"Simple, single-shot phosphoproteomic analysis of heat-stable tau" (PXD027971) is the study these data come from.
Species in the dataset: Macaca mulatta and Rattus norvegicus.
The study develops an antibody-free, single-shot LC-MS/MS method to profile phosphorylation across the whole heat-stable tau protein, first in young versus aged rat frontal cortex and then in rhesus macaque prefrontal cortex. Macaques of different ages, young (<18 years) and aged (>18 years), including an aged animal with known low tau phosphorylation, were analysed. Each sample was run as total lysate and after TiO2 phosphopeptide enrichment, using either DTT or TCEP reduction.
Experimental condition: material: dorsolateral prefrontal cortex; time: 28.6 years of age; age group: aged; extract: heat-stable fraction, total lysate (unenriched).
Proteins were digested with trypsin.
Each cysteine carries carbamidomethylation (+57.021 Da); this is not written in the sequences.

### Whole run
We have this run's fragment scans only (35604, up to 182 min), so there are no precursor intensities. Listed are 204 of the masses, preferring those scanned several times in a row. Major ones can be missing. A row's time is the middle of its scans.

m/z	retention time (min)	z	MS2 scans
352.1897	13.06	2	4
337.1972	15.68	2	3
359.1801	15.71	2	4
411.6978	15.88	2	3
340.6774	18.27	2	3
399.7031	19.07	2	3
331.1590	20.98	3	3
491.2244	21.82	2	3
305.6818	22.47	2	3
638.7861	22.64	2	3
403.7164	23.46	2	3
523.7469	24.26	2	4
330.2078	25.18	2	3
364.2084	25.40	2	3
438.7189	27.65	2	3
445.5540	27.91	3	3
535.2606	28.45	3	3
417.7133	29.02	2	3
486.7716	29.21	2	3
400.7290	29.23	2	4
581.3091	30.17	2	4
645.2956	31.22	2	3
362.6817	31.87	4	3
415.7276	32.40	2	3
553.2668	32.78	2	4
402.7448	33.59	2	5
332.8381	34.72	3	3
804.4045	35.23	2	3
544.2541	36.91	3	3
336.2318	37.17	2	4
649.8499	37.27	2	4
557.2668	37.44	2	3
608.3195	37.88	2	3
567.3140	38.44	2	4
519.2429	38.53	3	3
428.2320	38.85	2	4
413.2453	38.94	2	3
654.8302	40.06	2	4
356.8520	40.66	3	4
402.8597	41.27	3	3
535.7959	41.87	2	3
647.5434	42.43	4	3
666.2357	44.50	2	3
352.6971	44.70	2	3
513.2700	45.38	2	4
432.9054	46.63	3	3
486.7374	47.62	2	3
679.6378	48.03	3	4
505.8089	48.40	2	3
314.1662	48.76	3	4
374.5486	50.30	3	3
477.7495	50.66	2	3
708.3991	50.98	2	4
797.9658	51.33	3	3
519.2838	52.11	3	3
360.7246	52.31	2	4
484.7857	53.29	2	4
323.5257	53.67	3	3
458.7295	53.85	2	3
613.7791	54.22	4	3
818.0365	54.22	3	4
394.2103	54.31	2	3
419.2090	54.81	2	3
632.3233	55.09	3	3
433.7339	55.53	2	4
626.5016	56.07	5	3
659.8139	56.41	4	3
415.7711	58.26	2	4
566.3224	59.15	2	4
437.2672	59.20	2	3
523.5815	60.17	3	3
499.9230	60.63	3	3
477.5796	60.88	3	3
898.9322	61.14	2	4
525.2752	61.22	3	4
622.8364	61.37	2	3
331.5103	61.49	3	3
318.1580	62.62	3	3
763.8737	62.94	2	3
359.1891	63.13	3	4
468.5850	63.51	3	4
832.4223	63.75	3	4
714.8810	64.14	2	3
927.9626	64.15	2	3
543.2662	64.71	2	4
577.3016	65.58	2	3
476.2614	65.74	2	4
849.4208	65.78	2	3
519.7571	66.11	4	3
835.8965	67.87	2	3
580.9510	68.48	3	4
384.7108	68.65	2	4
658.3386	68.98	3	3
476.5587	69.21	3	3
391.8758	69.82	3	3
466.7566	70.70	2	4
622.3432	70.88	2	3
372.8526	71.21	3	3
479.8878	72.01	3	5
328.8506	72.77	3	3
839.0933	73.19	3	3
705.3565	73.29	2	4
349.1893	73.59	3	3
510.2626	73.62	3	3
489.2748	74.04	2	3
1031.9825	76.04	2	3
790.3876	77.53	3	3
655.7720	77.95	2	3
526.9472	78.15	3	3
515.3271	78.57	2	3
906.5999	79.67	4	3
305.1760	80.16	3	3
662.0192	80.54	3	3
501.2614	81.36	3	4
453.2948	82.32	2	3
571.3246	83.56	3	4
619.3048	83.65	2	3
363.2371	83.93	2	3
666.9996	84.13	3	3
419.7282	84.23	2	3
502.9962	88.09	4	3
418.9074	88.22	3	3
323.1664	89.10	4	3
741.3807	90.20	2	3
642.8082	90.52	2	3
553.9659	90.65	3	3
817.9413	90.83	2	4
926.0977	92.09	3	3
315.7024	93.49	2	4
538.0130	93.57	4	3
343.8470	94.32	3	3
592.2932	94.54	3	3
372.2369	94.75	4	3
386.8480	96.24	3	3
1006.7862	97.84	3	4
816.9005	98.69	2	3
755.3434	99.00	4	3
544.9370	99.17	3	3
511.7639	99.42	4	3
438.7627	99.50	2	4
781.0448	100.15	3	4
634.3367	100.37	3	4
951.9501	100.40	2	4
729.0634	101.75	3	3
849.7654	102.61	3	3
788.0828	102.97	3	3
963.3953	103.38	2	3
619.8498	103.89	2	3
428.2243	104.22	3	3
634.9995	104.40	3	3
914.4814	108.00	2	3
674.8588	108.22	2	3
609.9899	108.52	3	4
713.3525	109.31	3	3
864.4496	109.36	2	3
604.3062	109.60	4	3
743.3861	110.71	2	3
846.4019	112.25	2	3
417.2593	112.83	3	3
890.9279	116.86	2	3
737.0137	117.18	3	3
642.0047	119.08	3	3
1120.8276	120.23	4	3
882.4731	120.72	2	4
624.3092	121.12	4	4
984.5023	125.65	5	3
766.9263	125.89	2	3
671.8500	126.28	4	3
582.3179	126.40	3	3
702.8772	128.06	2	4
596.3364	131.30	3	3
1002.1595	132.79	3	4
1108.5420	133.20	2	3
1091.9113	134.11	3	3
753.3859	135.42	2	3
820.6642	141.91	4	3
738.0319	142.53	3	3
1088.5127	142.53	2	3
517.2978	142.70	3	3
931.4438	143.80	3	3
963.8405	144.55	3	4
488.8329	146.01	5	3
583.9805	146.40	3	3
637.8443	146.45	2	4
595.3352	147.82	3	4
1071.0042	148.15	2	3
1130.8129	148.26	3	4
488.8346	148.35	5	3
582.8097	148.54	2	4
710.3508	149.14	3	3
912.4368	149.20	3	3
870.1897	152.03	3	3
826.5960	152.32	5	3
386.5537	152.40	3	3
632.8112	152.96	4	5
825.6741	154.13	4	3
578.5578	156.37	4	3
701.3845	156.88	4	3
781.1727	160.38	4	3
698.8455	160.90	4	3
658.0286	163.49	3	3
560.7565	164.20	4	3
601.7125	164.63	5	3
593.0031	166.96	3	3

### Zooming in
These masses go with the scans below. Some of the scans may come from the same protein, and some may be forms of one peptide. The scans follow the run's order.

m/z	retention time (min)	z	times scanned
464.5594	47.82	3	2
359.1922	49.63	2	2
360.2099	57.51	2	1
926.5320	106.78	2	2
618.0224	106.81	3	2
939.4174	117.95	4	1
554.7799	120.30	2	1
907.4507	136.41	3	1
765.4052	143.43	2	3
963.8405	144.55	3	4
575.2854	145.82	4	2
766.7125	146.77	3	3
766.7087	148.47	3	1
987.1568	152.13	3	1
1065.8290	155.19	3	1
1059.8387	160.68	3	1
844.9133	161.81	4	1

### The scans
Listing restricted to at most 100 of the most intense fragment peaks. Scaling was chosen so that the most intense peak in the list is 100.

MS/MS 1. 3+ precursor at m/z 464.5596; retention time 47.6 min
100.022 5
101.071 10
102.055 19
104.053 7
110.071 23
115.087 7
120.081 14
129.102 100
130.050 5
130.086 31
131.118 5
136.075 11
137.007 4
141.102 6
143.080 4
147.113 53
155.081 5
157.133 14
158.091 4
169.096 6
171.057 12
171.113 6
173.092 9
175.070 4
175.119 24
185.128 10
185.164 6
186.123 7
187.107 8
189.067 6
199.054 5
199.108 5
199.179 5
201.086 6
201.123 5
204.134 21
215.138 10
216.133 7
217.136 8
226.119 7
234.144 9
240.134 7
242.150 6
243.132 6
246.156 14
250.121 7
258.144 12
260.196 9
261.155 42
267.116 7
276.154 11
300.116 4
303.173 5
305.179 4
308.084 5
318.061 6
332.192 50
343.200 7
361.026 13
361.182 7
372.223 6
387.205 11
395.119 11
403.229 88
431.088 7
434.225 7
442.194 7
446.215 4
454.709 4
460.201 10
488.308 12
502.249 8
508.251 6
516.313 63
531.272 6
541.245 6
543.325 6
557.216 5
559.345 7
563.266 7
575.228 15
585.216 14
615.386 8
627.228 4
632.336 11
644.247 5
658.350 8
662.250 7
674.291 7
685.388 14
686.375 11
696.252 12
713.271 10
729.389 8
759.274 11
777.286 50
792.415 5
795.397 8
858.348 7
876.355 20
Call: DSKEDSDVLAAGGK
Match probability: 99%
From: Reticulon (RTN4, F6UZQ6)
Assignments: 147.113 -> y1+ | 204.134 -> y2+ | 261.155 -> y3+ | 332.192 -> y4+ | 403.229 -> y5+ | 516.313 -> y6+ | 615.386 -> y7+ | 460.201 -> b4+ | 575.228 -> b5+ | 777.286 -> b7+ | 876.355 -> b8+ | 129.102 -> y1-H2O+ | 130.086 -> y1-NH3+ | 186.123 -> y2-H2O+ | 187.107 -> y2-NH3+ | 442.194 -> b4-H2O+ | 557.216 -> b5-H2O+ | 644.247 -> b6-H2O+ | 759.274 -> b7-H2O+ | 858.348 -> b8-H2O+ | 175.070 -> a2+ | 115.087 -> internal AA-CO | 143.080 -> internal AA | 157.133 -> internal LA-CO | 185.128 -> internal LA | 216.133 -> internal SK | 240.134 -> internal KE-H2O | 258.144 -> internal KE | 102.055 -> immonium E

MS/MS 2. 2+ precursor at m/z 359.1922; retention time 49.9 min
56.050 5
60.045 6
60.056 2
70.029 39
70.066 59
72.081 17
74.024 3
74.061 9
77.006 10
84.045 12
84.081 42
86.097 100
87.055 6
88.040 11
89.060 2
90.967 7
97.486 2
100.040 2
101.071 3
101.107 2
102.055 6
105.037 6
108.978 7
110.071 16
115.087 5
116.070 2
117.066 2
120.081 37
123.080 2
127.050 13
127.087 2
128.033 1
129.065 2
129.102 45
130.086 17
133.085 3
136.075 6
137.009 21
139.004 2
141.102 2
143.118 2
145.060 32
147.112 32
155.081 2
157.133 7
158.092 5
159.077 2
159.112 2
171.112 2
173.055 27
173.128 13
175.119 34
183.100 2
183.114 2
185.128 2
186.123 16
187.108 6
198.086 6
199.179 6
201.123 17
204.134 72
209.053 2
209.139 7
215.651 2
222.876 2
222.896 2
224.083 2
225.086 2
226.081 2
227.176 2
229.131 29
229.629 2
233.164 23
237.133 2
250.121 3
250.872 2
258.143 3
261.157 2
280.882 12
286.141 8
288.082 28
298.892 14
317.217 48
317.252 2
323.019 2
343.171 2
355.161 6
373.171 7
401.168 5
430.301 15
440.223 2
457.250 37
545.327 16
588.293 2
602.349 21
Call: DGDILGK
Match probability: 99%
From: 10 kDa heat shock protein, mitochondrial (EGK_03243, A0A8J8Y758)
Assignments: 147.112 -> y1+ | 204.134 -> y2+ | 317.217 -> y3+ | 430.301 -> y4+ | 215.651 -> y4++ | 545.327 -> y5+ | 602.349 -> y6+ | 173.055 -> b2+ | 288.082 -> b3+ | 401.168 -> b4+ | 129.102 -> y1-H2O+ | 130.086 -> y1-NH3+ | 186.123 -> y2-H2O+ | 187.108 -> y2-NH3+ | 88.040 -> a1+ | 145.060 -> a2+ | 373.171 -> a4+ | 286.141 -> internal GDI | 84.081 -> immonium K-NH3 | 86.097 -> immonium L/I | 101.107 -> immonium K

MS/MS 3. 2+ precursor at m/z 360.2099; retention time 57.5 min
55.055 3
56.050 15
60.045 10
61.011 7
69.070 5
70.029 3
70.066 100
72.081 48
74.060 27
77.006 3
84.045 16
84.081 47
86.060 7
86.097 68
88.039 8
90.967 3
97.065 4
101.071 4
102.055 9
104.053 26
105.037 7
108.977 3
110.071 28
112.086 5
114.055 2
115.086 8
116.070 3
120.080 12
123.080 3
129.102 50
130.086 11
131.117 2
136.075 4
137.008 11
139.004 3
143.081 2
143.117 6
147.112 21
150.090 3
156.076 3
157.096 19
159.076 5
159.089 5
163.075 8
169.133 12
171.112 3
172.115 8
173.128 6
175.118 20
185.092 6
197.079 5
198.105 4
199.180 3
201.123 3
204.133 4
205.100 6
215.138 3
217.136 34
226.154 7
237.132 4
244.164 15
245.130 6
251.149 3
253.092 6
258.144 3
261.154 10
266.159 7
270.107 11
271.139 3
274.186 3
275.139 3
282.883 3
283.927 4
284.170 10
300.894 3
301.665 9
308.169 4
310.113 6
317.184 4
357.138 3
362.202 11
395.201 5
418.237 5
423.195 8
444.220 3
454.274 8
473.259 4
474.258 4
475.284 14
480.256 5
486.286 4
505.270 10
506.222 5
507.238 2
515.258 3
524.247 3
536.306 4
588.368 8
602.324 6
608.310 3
Call: MLLTGGK
Match probability: 99%
From: Tetratricopeptide repeat, ankyrin repeat and coiled-coil containing 2 (TANC2, F6Z3C1)
Assignments: 147.112 -> y1+ | 204.133 -> y2+ | 261.154 -> y3+ | 362.202 -> y4+ | 475.284 -> y5+ | 588.368 -> y6+ | 245.130 -> b2+ | 129.102 -> y1-H2O+ | 130.086 -> y1-NH3+ | 217.136 -> a2+ | 74.060 -> immonium T | 84.081 -> immonium K-NH3 | 86.097 -> immonium L/I | 104.053 -> immonium M

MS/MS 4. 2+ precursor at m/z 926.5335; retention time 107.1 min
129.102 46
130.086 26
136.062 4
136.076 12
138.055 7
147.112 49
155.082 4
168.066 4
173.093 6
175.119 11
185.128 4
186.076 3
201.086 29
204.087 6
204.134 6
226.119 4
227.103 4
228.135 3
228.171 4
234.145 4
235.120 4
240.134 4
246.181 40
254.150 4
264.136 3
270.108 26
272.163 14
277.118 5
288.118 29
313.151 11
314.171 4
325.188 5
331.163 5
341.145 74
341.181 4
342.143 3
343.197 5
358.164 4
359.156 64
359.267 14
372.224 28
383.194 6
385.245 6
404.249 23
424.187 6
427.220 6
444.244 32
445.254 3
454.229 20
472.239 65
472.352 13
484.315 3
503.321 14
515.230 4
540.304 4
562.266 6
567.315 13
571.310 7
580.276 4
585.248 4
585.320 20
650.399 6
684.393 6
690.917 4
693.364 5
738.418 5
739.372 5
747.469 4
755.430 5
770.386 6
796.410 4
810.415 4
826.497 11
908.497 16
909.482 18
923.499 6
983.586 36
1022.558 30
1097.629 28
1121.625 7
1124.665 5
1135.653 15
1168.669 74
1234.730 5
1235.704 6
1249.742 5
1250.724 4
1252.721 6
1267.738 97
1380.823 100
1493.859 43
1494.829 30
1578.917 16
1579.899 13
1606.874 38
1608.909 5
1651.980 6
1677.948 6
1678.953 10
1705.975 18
Call: AESAIIVANPREEIIVK
Match probability: 99%
From: Reticulon (RTN4, F6UZQ6)
Assignments: 147.112 -> y1+ | 246.181 -> y2+ | 359.267 -> y3+ | 472.352 -> y4+ | 983.586 -> y8+ | 1097.629 -> y9+ | 1168.669 -> y10+ | 1267.738 -> y11+ | 1380.823 -> y12+ | 690.917 -> y12++ | 747.469 -> y13++ | 1651.980 -> y15+ | 826.497 -> y15++ | 201.086 -> b2+ | 288.118 -> b3+ | 359.156 -> b4+ | 472.239 -> b5+ | 585.320 -> b6+ | 684.393 -> b7+ | 755.430 -> b8+ | 1606.874 -> b15+ | 1705.975 -> b16+ | 129.102 -> y1-H2O+ | 130.086 -> y1-NH3+ | 228.171 -> y2-H2O+ | 540.304 -> y9-H2O++ | 1249.742 -> y11-H2O+ | 1250.724 -> y11-NH3+ | 270.108 -> b3-H2O+ | 341.145 -> b4-H2O+ | 454.229 -> b5-H2O+ | 567.315 -> b6-H2O+ | 173.093 -> a2+ | 331.163 -> a4+ | 444.244 -> a5+ | 1677.948 -> a16+ | 185.128 -> internal AI | 254.150 -> internal SAI-H2O | 272.163 -> internal SAI | 385.245 -> internal SAII | 738.418 -> internal PREEII | 1678.953 -> a16+ 13C

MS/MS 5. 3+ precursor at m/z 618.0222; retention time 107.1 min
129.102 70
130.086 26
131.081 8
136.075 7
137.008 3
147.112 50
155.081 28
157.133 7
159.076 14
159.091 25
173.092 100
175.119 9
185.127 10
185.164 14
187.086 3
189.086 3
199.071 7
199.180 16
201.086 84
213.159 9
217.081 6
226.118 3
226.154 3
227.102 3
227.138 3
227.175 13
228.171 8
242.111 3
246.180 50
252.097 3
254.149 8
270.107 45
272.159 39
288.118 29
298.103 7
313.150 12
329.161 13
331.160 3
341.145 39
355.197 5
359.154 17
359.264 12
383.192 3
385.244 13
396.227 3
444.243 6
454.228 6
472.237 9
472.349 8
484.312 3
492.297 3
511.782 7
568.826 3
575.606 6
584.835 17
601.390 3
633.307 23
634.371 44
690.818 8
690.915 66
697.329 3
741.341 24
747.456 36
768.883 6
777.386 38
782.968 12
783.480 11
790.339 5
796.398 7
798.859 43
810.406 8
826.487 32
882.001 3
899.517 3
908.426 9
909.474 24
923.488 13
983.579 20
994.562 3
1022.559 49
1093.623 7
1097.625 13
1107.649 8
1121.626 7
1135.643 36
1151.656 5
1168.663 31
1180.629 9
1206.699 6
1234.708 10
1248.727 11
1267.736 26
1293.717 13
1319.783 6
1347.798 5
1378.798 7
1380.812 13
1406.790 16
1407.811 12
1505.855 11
The same neutral mass as scan 4, at another charge and at about the same time. The peaks in common include scan 4's y8+, y9+, y10+, y11+, y12+, y12++, y13++ and y15++.
Call: AESAIIVANPREEIIVK
Match probability: 99%
From: Reticulon (RTN4, F6UZQ6)
Assignments: 147.112 -> y1+ | 246.180 -> y2+ | 359.264 -> y3+ | 472.349 -> y4+ | 601.390 -> y5+ | 983.579 -> y8+ | 492.297 -> y8++ | 1097.625 -> y9+ | 1168.663 -> y10+ | 584.835 -> y10++ | 1267.736 -> y11+ | 634.371 -> y11++ | 1380.812 -> y12+ | 690.915 -> y12++ | 747.456 -> y13++ | 782.968 -> y14++ | 826.487 -> y15++ | 201.086 -> b2+ | 288.118 -> b3+ | 359.154 -> b4+ | 472.237 -> b5+ | 129.102 -> y1-H2O+ | 130.086 -> y1-NH3+ | 228.171 -> y2-H2O+ | 882.001 -> y16-H2O++ | 270.107 -> b3-H2O+ | 341.145 -> b4-H2O+ | 454.228 -> b5-H2O+ | 173.092 -> a2+ | 331.160 -> a4+ | 444.243 -> a5+ | 131.081 -> internal SA-CO | 157.133 -> internal AI-CO | 159.076 -> internal SA | 185.127 -> internal AI | 185.164 -> internal IV-CO | 189.086 -> internal ES-CO | 199.071 -> internal ES-H2O | 199.180 -> internal II-CO | 213.159 -> internal IV | 217.081 -> internal ES | 227.175 -> internal II | 254.149 -> internal SAI-H2O | 272.159 -> internal SAI | 385.244 -> internal SAII

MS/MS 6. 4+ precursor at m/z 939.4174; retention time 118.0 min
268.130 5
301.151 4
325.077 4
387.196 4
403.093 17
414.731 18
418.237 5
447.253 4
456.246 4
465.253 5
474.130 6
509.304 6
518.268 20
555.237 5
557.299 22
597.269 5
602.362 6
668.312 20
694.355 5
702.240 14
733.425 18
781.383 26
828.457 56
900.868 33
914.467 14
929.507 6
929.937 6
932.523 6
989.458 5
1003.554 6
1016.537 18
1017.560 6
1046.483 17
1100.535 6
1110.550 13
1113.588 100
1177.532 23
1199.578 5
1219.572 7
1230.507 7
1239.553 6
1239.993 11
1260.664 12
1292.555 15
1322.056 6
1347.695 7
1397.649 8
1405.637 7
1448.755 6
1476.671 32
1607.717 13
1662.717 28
Call: GFADSLEQTNHEKDSESSNDDTSFPSTPEAIKDR
Match probability: 90%
From: Reticulon (RTN4, F6UZQ6)
Assignments: 418.237 -> y3+ | 602.362 -> y5+ | 828.457 -> y7+ | 414.731 -> y7++ | 929.507 -> y8+ | 465.253 -> y8++ | 1016.537 -> y9+ | 1113.588 -> y10+ | 557.299 -> y10++ | 1260.664 -> y11+ | 1347.695 -> y12+ | 1448.755 -> y13+ | 456.246 -> y8-H2O++

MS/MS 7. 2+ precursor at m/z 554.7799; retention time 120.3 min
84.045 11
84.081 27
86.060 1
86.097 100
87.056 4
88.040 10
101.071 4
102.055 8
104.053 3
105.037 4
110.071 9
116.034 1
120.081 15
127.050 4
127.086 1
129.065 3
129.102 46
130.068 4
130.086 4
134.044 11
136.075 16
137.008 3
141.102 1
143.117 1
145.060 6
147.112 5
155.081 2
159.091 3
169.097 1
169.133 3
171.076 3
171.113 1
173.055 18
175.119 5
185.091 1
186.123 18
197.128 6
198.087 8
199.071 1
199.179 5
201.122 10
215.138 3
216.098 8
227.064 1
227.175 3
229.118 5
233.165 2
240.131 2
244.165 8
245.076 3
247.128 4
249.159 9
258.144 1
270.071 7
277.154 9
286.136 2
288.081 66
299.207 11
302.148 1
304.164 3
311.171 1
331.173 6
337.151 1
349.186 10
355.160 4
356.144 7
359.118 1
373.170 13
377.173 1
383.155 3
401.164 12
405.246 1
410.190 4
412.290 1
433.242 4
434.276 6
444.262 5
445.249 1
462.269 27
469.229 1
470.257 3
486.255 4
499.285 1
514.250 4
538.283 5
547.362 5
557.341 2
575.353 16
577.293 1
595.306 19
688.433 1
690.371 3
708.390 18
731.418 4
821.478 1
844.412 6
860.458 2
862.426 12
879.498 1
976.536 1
Call: DGDILGKYLD
Match probability: 50%
Not ruled out: DGDILGKYID, 50%
Leucine and isoleucine cannot be told apart here.
From: 10 kDa heat shock protein, mitochondrial (EGK_03243, A0A8J8Y758)
Assignments (top candidate): 134.044 -> y1+ | 247.128 -> y2+ | 410.190 -> y3+ | 538.283 -> y4+ | 595.306 -> y5+ | 708.390 -> y6+ | 821.478 -> y7+ | 173.055 -> b2+ | 288.081 -> b3+ | 401.164 -> b4+ | 514.250 -> b5+ | 862.426 -> b8+ | 116.034 -> y1-H2O+ | 229.118 -> y2-H2O+ | 577.293 -> y5-H2O+ | 270.071 -> b3-H2O+ | 383.155 -> b4-H2O+ | 844.412 -> b8-H2O+ | 88.040 -> a1+ | 145.060 -> a2+ | 373.170 -> a4+ | 486.255 -> a5+ | 143.117 -> internal LG-CO | 171.113 -> internal LG | 186.123 -> internal GK | 199.179 -> internal IL-CO | 227.175 -> internal IL | 249.159 -> internal YL-CO | 277.154 -> internal YL | 286.136 -> internal GDI | 299.207 -> internal LGK | 349.186 -> internal GKY | 405.246 -> internal KYL | 412.290 -> internal ILGK | 462.269 -> internal LGKY | 84.081 -> immonium K-NH3 | 86.097 -> immonium L/I | 136.075 -> immonium Y

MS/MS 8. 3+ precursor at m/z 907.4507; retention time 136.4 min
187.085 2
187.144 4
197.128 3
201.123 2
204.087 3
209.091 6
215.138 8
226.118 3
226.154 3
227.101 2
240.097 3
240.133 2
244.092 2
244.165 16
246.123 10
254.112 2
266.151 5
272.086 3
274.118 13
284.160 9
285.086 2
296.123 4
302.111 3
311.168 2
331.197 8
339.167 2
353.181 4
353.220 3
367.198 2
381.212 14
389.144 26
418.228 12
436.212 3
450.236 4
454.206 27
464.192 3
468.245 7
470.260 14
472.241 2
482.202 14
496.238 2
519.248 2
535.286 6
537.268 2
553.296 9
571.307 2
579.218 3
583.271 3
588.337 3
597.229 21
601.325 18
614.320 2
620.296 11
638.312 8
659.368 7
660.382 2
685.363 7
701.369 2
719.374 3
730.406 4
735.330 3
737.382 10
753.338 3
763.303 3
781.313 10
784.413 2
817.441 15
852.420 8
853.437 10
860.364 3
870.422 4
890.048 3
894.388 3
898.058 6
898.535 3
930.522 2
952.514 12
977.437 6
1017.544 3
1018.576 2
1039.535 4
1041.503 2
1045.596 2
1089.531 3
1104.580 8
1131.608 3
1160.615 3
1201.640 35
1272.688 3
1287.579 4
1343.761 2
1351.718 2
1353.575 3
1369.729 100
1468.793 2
Call: [-17.0265]-QPSWDPSPVSSTVPAPSSLSAAAVSPSK
Match probability: 95%
From: Reticulon (RTN4, F6UZQ6)
Assignments: 331.197 -> y3+ | 418.228 -> y4+ | 588.337 -> y6+ | 659.368 -> y7+ | 730.406 -> y8+ | 817.441 -> y9+ | 930.522 -> y10+ | 1017.544 -> y11+ | 1104.580 -> y12+ | 1201.640 -> y13+ | 601.325 -> y13++ | 1272.688 -> y14+ | 1369.729 -> y15+ | 685.363 -> y15++ | 1468.793 -> y16+ | 209.091 -> b2+ | 296.123 -> b3+ | 482.202 -> b4+ | 597.229 -> b5+ | 781.313 -> b7+ | 977.437 -> b9+ | 571.307 -> y6-NH3+ | 1351.718 -> y15-H2O+ | 464.192 -> b4-H2O+ | 579.218 -> b5-H2O+ | 763.303 -> b7-H2O+ | 860.364 -> b8-H2O+ | 454.206 -> a4+ | 197.128 -> internal PV | 201.123 -> internal TV | 246.123 -> internal SW-CO | 266.151 -> internal PAP | 274.118 -> internal SW | 284.160 -> internal SPV | 302.111 -> internal WD | 353.181 -> internal PAPS | 381.212 -> internal PSPV | 389.144 -> internal SWD | 468.245 -> internal PSPVS | 472.241 -> internal PVSST | 553.296 -> internal PAPSSL

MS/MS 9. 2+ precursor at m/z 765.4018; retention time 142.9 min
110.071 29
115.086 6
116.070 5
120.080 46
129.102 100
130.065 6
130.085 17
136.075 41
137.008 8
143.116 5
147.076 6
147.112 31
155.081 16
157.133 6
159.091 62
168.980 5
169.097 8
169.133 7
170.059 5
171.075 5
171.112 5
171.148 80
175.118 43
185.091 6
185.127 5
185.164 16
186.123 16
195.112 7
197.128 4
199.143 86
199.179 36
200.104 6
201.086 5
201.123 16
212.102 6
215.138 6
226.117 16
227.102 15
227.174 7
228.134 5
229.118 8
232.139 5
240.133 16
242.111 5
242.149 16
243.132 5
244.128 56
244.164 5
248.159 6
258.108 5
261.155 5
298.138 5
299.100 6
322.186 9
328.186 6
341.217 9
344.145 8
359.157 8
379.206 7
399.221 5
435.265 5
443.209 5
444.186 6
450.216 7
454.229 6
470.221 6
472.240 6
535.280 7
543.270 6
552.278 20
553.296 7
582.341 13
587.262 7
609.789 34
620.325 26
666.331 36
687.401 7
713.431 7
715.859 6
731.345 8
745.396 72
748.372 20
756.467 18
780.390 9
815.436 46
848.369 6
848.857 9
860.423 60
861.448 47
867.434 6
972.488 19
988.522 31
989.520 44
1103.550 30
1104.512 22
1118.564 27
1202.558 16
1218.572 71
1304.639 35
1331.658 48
Call: VVLDDKDYFLFR
Match probability: 99%
From: 10 kDa heat shock protein, mitochondrial (EGK_03243, A0A8J8Y758)
Assignments: 175.118 -> y1+ | 322.186 -> y2+ | 435.265 -> y3+ | 582.341 -> y4+ | 745.396 -> y5+ | 860.423 -> y6+ | 988.522 -> y7+ | 1103.550 -> y8+ | 552.278 -> y8++ | 1218.572 -> y9+ | 609.789 -> y9++ | 1331.658 -> y10+ | 666.331 -> y10++ | 715.859 -> y11++ | 199.143 -> b2+ | 543.270 -> y8-H2O++ | 171.148 -> a2+ | 328.186 -> internal VLD | 344.145 -> internal LDD | 443.209 -> internal VLDD | 472.240 -> internal LDDK | 120.080 -> immonium F | 136.075 -> immonium Y
Probably co-isolated: LLWEQLQGLESSK [z=2] - 147.112 -> y1+ | 227.174 -> b2+ | 450.216 -> y4+ | 620.325 -> y6+ | 989.520 -> y9+ | 1118.564 -> y10+ | 1304.639 -> y11+

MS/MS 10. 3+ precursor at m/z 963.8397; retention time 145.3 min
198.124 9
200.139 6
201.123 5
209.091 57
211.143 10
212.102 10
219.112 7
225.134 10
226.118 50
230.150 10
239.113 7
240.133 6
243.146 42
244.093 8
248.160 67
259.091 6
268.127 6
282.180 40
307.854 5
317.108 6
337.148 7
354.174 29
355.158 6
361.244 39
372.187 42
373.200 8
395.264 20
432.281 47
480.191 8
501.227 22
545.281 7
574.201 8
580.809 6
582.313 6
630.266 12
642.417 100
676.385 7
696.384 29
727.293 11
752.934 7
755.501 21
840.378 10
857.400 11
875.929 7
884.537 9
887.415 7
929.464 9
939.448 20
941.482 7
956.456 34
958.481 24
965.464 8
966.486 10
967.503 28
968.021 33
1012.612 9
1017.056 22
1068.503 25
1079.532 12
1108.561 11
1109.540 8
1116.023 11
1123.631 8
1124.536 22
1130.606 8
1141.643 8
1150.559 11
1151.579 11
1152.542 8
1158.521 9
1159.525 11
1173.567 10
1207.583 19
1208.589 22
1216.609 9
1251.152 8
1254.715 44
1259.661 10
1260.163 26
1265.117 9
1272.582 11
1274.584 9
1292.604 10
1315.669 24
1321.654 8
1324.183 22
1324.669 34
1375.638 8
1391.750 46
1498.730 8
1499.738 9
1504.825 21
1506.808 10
Call: NKEEENLVSN[+0.9840]NILHNQQELPIALTK
Match probability: 85%
Not ruled out: NKEEENLVSNN[+0.9840]ILHNQQELPIALTK, 10%
The fragments leave the site open.
From: Reticulon (RTN4, F6UZQ6)
Assignments (top candidate): 248.160 -> y2+ | 361.244 -> y3+ | 432.281 -> y4+ | 642.417 -> y6+ | 755.501 -> y7+ | 884.537 -> y8+ | 1012.612 -> y9+ | 1254.715 -> y11+ | 1391.750 -> y12+ | 696.384 -> y12++ | 1504.825 -> y13+ | 752.934 -> y13++ | 967.503 -> y17++ | 1017.056 -> y18++ | 1130.606 -> y20++ | 1259.661 -> y22++ | 1324.183 -> y23++ | 243.146 -> b2+ | 372.187 -> b3+ | 501.227 -> b4+ | 630.266 -> b5+ | 857.400 -> b7+ | 956.456 -> b8+ | 1158.521 -> b10+ | 1272.582 -> b11+ | 1498.730 -> b13+ | 939.448 -> b16++ | 1124.536 -> b19++ | 1265.117 -> b22++ | 1321.654 -> b23++ | 230.150 -> y2-H2O+ | 1123.631 -> y10-NH3+ | 1251.152 -> y22-NH3++ | 1315.669 -> y23-NH3++ | 225.134 -> b2-H2O+ | 226.118 -> b2-NH3+ | 354.174 -> b3-H2O+ | 355.158 -> b3-NH3+ | 727.293 -> b6-NH3+ | 840.378 -> b7-NH3+ | 1116.023 -> b19-NH3++ | 211.143 -> internal LP | 244.093 -> internal EN | 259.091 -> internal EE | 282.180 -> internal PIA | 317.108 -> internal SN[+0.9840]N | 395.264 -> internal LPIA | 1159.525 -> b10+ 13C | 1260.163 -> y22++ 13C | 1499.738 -> b13+ 13C

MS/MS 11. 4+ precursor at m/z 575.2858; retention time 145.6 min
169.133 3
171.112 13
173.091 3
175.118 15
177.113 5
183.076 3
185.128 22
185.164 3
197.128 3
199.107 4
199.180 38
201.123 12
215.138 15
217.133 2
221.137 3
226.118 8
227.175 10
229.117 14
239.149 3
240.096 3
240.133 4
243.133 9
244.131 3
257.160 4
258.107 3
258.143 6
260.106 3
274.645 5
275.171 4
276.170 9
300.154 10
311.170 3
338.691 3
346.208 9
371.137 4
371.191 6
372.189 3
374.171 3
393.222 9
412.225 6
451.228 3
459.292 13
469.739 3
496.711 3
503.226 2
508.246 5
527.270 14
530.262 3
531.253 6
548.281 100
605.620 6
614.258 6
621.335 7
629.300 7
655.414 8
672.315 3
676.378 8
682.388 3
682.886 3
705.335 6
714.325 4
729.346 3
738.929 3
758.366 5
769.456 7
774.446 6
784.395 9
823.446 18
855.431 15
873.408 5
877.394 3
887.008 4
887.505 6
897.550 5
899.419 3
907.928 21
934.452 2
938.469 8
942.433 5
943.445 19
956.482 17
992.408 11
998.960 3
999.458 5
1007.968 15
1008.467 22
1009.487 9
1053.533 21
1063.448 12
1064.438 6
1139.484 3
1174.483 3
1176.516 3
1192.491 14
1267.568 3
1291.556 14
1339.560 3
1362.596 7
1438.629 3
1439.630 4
Call: IAVEAPMREEYADFKPFER
Match probability: 99%
From: Reticulon (RTN4, F6UZQ6)
Assignments: 175.118 -> y1+ | 451.228 -> y3+ | 226.118 -> y3++ | 548.281 -> y4+ | 274.645 -> y4++ | 676.378 -> y5+ | 338.691 -> y5++ | 823.446 -> y6+ | 412.225 -> y6++ | 938.469 -> y7+ | 469.739 -> y7++ | 907.928 -> y14++ | 605.620 -> y14+++ | 943.445 -> y15++ | 629.300 -> y15+++ | 1007.968 -> y16++ | 672.315 -> y16+++ | 705.335 -> y17+++ | 185.128 -> b2+ | 531.253 -> y4-NH3+ | 899.419 -> y14-NH3++ | 998.960 -> y16-H2O++ | 999.458 -> y16-NH3++ | 300.154 -> internal AVE | 371.191 -> internal AVEA | 374.171 -> internal PFE | 1008.467 -> y16++ 13C
Probably co-isolated: LILEQMQKDPQALSEHLKNPVIAQK [z=5] - 227.175 -> b2+ | 275.171 -> y2+ | 346.208 -> y3+ | 459.292 -> y4+ | 655.414 -> y6+ | 769.456 -> y7+ | 897.550 -> y8+

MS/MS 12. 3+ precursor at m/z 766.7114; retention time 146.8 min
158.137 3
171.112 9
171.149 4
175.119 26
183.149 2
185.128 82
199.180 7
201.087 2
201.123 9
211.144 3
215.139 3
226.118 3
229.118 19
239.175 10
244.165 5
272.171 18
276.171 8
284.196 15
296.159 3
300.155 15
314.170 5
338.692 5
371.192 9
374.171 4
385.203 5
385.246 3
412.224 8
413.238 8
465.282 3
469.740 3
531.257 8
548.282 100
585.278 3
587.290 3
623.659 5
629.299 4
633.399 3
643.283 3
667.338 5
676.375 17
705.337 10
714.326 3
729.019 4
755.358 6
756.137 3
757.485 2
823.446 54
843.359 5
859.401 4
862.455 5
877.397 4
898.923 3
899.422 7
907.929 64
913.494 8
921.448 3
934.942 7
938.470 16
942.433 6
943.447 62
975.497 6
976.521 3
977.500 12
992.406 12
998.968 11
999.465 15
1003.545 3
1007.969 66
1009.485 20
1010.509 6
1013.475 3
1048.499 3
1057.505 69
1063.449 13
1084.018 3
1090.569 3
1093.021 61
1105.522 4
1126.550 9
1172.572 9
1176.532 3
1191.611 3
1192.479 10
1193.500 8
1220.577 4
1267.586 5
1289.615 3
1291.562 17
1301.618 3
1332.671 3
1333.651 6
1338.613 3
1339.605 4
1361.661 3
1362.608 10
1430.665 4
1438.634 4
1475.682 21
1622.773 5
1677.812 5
Same neutral mass as scan 11, at another charge. The peaks in common include scan 11's y6+, y6++, y7+, y7++, y14++, y15++, y16++ and y17+++.
Call: IAVEAPMREEYADFKPFER
Match probability: 99%
From: Reticulon (RTN4, F6UZQ6)
Assignments: 175.119 -> y1+ | 226.118 -> y3++ | 548.282 -> y4+ | 676.375 -> y5+ | 338.692 -> y5++ | 823.446 -> y6+ | 412.224 -> y6++ | 938.470 -> y7+ | 469.740 -> y7++ | 1172.572 -> y9+ | 1301.618 -> y10+ | 1430.665 -> y11+ | 859.401 -> y13++ | 907.929 -> y14++ | 943.447 -> y15++ | 1007.969 -> y16++ | 1057.505 -> y17++ | 705.337 -> y17+++ | 1093.021 -> y18++ | 729.019 -> y18+++ | 185.128 -> b2+ | 284.196 -> b3+ | 413.238 -> b4+ | 1126.550 -> b10+ | 1289.615 -> b11+ | 1475.682 -> b13+ | 531.257 -> y4-NH3+ | 921.448 -> y7-NH3+ | 898.923 -> y14-H2O++ | 899.422 -> y14-NH3++ | 934.942 -> y15-NH3++ | 998.968 -> y16-H2O++ | 999.465 -> y16-NH3++ | 1048.499 -> y17-H2O++ | 1084.018 -> y18-H2O++ | 385.246 -> a4+ | 171.112 -> internal AV | 201.087 -> internal EA | 201.123 -> internal VE-CO | 229.118 -> internal VE | 276.171 -> internal FK | 300.155 -> internal AVE | 371.192 -> internal AVEA | 374.171 -> internal PFE | 385.203 -> internal PMR | 643.283 -> internal PMREE

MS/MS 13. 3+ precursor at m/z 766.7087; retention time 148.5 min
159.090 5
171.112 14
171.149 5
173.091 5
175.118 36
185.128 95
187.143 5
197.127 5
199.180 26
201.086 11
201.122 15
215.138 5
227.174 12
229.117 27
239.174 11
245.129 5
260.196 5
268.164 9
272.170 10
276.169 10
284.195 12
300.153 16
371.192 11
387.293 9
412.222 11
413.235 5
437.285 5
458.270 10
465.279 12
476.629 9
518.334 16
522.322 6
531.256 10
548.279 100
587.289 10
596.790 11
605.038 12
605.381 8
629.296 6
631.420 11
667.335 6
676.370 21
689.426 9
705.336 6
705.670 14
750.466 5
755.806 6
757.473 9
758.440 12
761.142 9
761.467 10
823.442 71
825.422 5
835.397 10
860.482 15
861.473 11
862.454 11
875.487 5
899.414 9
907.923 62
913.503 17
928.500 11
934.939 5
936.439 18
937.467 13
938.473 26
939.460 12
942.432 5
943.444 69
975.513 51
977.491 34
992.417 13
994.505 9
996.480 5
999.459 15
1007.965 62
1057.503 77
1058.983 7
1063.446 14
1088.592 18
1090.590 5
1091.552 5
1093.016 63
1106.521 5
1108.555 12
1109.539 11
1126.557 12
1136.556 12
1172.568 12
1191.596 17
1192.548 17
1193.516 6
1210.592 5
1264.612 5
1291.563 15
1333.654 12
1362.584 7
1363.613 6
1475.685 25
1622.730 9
The same precursor as scan 12, but 2 min later. The peaks in common include that scan's y7+, y9+, y14++, y15++, y16++, y17++, y17+++ and y18++.
Call: IAVEAPMREEYADFKPFER
Match probability: 99%
From: Reticulon (RTN4, F6UZQ6)
Assignments: 175.118 -> y1+ | 548.279 -> y4+ | 676.370 -> y5+ | 823.442 -> y6+ | 412.222 -> y6++ | 938.473 -> y7+ | 1172.568 -> y9+ | 907.923 -> y14++ | 943.444 -> y15++ | 1007.965 -> y16++ | 1057.503 -> y17++ | 705.336 -> y17+++ | 1093.016 -> y18++ | 185.128 -> b2+ | 284.195 -> b3+ | 413.235 -> b4+ | 1126.557 -> b10+ | 1475.685 -> b13+ | 1622.730 -> b14+ | 531.256 -> y4-NH3+ | 899.414 -> y14-NH3++ | 934.939 -> y15-NH3++ | 999.459 -> y16-NH3++ | 171.112 -> internal AV | 173.091 -> internal EA-CO | 201.086 -> internal EA | 201.122 -> internal VE-CO | 229.117 -> internal VE | 245.129 -> internal PF | 276.169 -> internal FK | 300.153 -> internal AVE | 371.192 -> internal AVEA | 705.670 -> y17+++ 13C

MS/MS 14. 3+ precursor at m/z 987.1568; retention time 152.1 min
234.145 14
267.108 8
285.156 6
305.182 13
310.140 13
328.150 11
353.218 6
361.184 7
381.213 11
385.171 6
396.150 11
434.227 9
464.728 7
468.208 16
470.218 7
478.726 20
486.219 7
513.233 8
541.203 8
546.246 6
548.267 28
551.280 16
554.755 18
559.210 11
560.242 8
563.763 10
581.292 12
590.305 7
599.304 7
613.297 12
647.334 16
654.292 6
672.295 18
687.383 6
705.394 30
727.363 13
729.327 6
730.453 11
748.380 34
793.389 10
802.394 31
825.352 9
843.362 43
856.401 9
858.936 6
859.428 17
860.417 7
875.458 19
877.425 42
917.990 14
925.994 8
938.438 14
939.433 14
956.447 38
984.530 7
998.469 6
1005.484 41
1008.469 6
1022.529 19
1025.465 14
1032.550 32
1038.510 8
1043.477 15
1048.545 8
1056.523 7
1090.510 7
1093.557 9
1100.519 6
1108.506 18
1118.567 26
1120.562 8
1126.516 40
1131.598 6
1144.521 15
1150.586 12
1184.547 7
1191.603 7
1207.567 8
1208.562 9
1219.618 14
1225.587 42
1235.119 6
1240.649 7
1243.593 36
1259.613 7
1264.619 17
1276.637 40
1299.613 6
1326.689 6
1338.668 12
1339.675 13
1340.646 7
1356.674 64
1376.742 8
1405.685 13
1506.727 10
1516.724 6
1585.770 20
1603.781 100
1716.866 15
Call: EHEYLGNLSTVLPTEGTLQETVNEASK
Match probability: 99%
From: Reticulon (RTN4, F6UZQ6)
Assignments: 234.145 -> y2+ | 305.182 -> y3+ | 434.227 -> y4+ | 548.267 -> y5+ | 647.334 -> y6+ | 748.380 -> y7+ | 877.425 -> y8+ | 1005.484 -> y9+ | 1118.567 -> y10+ | 1219.618 -> y11+ | 1276.637 -> y12+ | 1405.685 -> y13+ | 1506.727 -> y14+ | 1603.781 -> y15+ | 802.394 -> y15++ | 1716.866 -> y16+ | 858.936 -> y16++ | 267.108 -> b2+ | 396.150 -> b3+ | 559.210 -> b4+ | 672.295 -> b5+ | 729.327 -> b6+ | 843.362 -> b7+ | 956.447 -> b8+ | 478.726 -> b8++ | 1043.477 -> b9+ | 1144.521 -> b10+ | 1243.593 -> b11+ | 1356.674 -> b12+ | 727.363 -> b13++ | 551.280 -> y10-NH3++ | 1259.613 -> y12-NH3+ | 1585.770 -> y15-H2O+ | 793.389 -> y15-H2O++ | 541.203 -> b4-H2O+ | 654.292 -> b5-H2O+ | 825.352 -> b7-H2O+ | 938.438 -> b8-H2O+ | 470.218 -> b8-NH3++ | 1025.465 -> b9-H2O+ | 513.233 -> b9-H2O++ | 1126.516 -> b10-H2O+ | 563.763 -> b10-H2O++ | 1225.587 -> b11-H2O+ | 613.297 -> b11-H2O++ | 1338.668 -> b12-H2O+ | 285.156 -> internal LGN | 310.140 -> internal PTE-H2O | 328.150 -> internal PTE | 385.171 -> internal PTEG | 486.219 -> internal PTEGT | 599.304 -> internal PTEGTL | 1339.675 -> b12-H2O+ 13C

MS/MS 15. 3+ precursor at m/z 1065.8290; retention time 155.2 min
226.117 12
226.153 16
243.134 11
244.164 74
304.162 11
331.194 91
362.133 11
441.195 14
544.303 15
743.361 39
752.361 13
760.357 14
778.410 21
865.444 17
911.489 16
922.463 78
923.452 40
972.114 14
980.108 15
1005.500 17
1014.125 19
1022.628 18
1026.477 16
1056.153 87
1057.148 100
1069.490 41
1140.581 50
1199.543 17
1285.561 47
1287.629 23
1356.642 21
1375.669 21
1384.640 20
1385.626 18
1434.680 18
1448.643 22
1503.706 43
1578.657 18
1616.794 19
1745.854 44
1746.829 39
Call: TPLVDRDLTEFSELEYSEM[+15.9949]GSSFNVSPK isolated at M+2
Match probability: 90%
From: Reticulon (RTN4, F6UZQ6)
Assignments: 244.164 -> y2+ | 331.194 -> y3+ | 544.303 -> y5+ | 778.410 -> y7+ | 865.444 -> y8+ | 922.463 -> y9+ | 1069.490 -> y10+ | 1285.561 -> y12+ | 1448.643 -> y13+ | 1140.581 -> b10+ | 1287.629 -> b11+ | 1503.706 -> b13+ | 752.361 -> b13++ | 1616.794 -> b14+ | 1745.854 -> b15+ | 226.153 -> y2-H2O+ | 1356.642 -> b12-H2O+ | 743.361 -> b13-H2O++ | 1199.543 -> b21-H2O++ | 243.134 -> internal EL

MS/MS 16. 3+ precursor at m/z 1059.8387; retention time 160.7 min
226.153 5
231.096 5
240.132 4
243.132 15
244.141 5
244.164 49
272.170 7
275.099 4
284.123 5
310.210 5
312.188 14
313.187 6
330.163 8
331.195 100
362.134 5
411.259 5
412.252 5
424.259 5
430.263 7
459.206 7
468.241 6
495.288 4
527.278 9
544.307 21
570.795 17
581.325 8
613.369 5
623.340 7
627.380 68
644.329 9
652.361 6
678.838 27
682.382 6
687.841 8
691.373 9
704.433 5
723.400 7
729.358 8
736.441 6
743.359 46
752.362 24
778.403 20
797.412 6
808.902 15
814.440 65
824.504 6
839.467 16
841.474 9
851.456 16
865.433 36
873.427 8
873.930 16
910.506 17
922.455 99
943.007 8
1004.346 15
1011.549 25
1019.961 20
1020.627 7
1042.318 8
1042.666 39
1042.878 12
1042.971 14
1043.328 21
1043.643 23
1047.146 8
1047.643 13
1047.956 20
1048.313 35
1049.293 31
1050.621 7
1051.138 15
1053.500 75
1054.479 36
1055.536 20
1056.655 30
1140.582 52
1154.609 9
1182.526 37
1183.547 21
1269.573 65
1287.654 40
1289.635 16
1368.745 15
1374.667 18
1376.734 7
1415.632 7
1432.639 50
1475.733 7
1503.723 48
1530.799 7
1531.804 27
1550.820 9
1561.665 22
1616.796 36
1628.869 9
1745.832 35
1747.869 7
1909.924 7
Call: TPLVDRDLTEFSELEYSEMGSSFNVSPK
Match probability: 99%
From: Reticulon (RTN4, F6UZQ6)
Assignments: 244.164 -> y2+ | 331.195 -> y3+ | 430.263 -> y4+ | 544.307 -> y5+ | 691.373 -> y6+ | 778.403 -> y7+ | 865.433 -> y8+ | 922.455 -> y9+ | 1053.500 -> y10+ | 1182.526 -> y11+ | 1269.573 -> y12+ | 1432.639 -> y13+ | 1561.665 -> y14+ | 312.188 -> b3+ | 411.259 -> b4+ | 682.382 -> b6+ | 797.412 -> b7+ | 910.506 -> b8+ | 1011.549 -> b9+ | 1140.582 -> b10+ | 570.795 -> b10++ | 1287.654 -> b11+ | 644.329 -> b11++ | 1374.667 -> b12+ | 687.841 -> b12++ | 1503.723 -> b13+ | 752.362 -> b13++ | 1616.796 -> b14+ | 808.902 -> b14++ | 1745.832 -> b15+ | 873.427 -> b15++ | 226.153 -> y2-H2O+ | 313.187 -> y3-H2O+ | 412.252 -> y4-H2O+ | 527.278 -> y5-NH3+ | 1415.632 -> y13-NH3+ | 678.838 -> b12-H2O++ | 743.359 -> b13-H2O++ | 1054.479 -> b18-NH3++ | 1475.733 -> a13+ | 231.096 -> internal TE | 243.132 -> internal EL | 310.210 -> internal PLV | 330.163 -> internal DLT | 459.206 -> internal DLTE | 873.930 -> b15++ 13C

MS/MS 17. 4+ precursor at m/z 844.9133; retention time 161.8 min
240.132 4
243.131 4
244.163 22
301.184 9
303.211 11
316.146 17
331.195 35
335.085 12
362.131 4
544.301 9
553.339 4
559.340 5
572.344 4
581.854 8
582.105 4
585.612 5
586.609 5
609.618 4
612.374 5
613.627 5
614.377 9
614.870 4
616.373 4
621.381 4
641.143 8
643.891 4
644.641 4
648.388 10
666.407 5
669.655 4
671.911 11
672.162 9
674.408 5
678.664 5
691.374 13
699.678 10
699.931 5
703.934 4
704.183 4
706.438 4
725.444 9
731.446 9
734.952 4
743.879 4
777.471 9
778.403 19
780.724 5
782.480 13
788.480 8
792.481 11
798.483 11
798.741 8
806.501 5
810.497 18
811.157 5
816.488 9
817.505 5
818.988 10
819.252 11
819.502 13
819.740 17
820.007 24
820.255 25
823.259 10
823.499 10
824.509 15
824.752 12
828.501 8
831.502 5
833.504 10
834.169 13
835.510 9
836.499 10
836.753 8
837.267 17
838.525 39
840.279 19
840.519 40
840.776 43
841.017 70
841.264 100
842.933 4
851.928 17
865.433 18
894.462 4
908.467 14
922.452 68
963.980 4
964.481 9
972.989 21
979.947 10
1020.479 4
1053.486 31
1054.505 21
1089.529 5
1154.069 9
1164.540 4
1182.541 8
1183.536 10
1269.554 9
Against scan 16, this peptide measures about 199.13 Da heavier. Recurring here: that scan's y5+, y6+, y7+, y8+, y9+, y10+, y11+ and y12+. Moved by the same mass, divided by the ion's charge: scan 16's b13++ to 851.928 (b15++ here), b14++ to 908.467 (b16++ here), b15++ to 972.989 (b17++ here).
Call: AKTPLVDRDLTEFSELEYSEMGSSFNVSPK
Match probability: 90%
From: Reticulon (RTN4, F6UZQ6)
Assignments: 244.163 -> y2+ | 331.195 -> y3+ | 544.301 -> y5+ | 691.374 -> y6+ | 778.403 -> y7+ | 865.433 -> y8+ | 922.452 -> y9+ | 1053.486 -> y10+ | 1182.541 -> y11+ | 1269.554 -> y12+ | 301.184 -> b3+ | 851.928 -> b15++ | 908.467 -> b16++ | 972.989 -> b17++ | 842.933 -> b15-H2O++ | 963.980 -> b17-H2O++ | 964.481 -> b17-NH3++ | 1089.529 -> b19-NH3++ | 1183.536 -> y11+ 13C

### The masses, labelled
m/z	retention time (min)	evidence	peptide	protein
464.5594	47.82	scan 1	DSKEDSDVLAAGGK	RTN4
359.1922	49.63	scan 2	DGDILGK	10 kDa heat shock protein, mitochondrial (A0A8J8Y758)
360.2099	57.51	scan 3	MLLTGGK	TANC2
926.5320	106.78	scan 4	AESAIIVANPREEIIVK	RTN4
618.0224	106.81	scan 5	AESAIIVANPREEIIVK	RTN4
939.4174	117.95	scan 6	GFADSLEQTNHEKDSESSNDDTSFPSTPEAIKDR	RTN4
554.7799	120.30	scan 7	DGDILGKYLD (I or L uncertain)	10 kDa heat shock protein, mitochondrial (A0A8J8Y758)
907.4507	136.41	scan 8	[-17.0265]-QPSWDPSPVSSTVPAPSSLSAAAVSPSK	RTN4
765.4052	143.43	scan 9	VVLDDKDYFLFR	10 kDa heat shock protein, mitochondrial (A0A8J8Y758)
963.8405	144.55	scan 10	NKEEENLVSN[+0.9840]NILHNQQELPIALTK (site uncertain)	RTN4
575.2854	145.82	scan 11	IAVEAPMREEYADFKPFER	RTN4
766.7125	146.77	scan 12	IAVEAPMREEYADFKPFER	RTN4
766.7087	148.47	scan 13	IAVEAPMREEYADFKPFER	RTN4
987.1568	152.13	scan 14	EHEYLGNLSTVLPTEGTLQETVNEASK	RTN4
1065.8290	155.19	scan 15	TPLVDRDLTEFSELEYSEM[+15.9949]GSSFNVSPK isolated at M+2	RTN4
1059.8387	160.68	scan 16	TPLVDRDLTEFSELEYSEMGSSFNVSPK	RTN4
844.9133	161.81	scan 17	AKTPLVDRDLTEFSELEYSEMGSSFNVSPK	RTN4

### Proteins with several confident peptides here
- Scans 1, 4, 5, 6, 8, 10, 11, 12, 13, 14, 15, 16 and 17: 9 peptides of Reticulon (RTN4, F6UZQ6). These scans cover residues 105-132, 249-275, 281-352, 375-393, 399-412 and 425-458 of its 1193 residues.
- Scans 2, 7 and 9: 3 peptides of 10 kDa heat shock protein, mitochondrial (EGK_03243, A0A8J8Y758). These scans cover residues 81-102 of its 102 residues.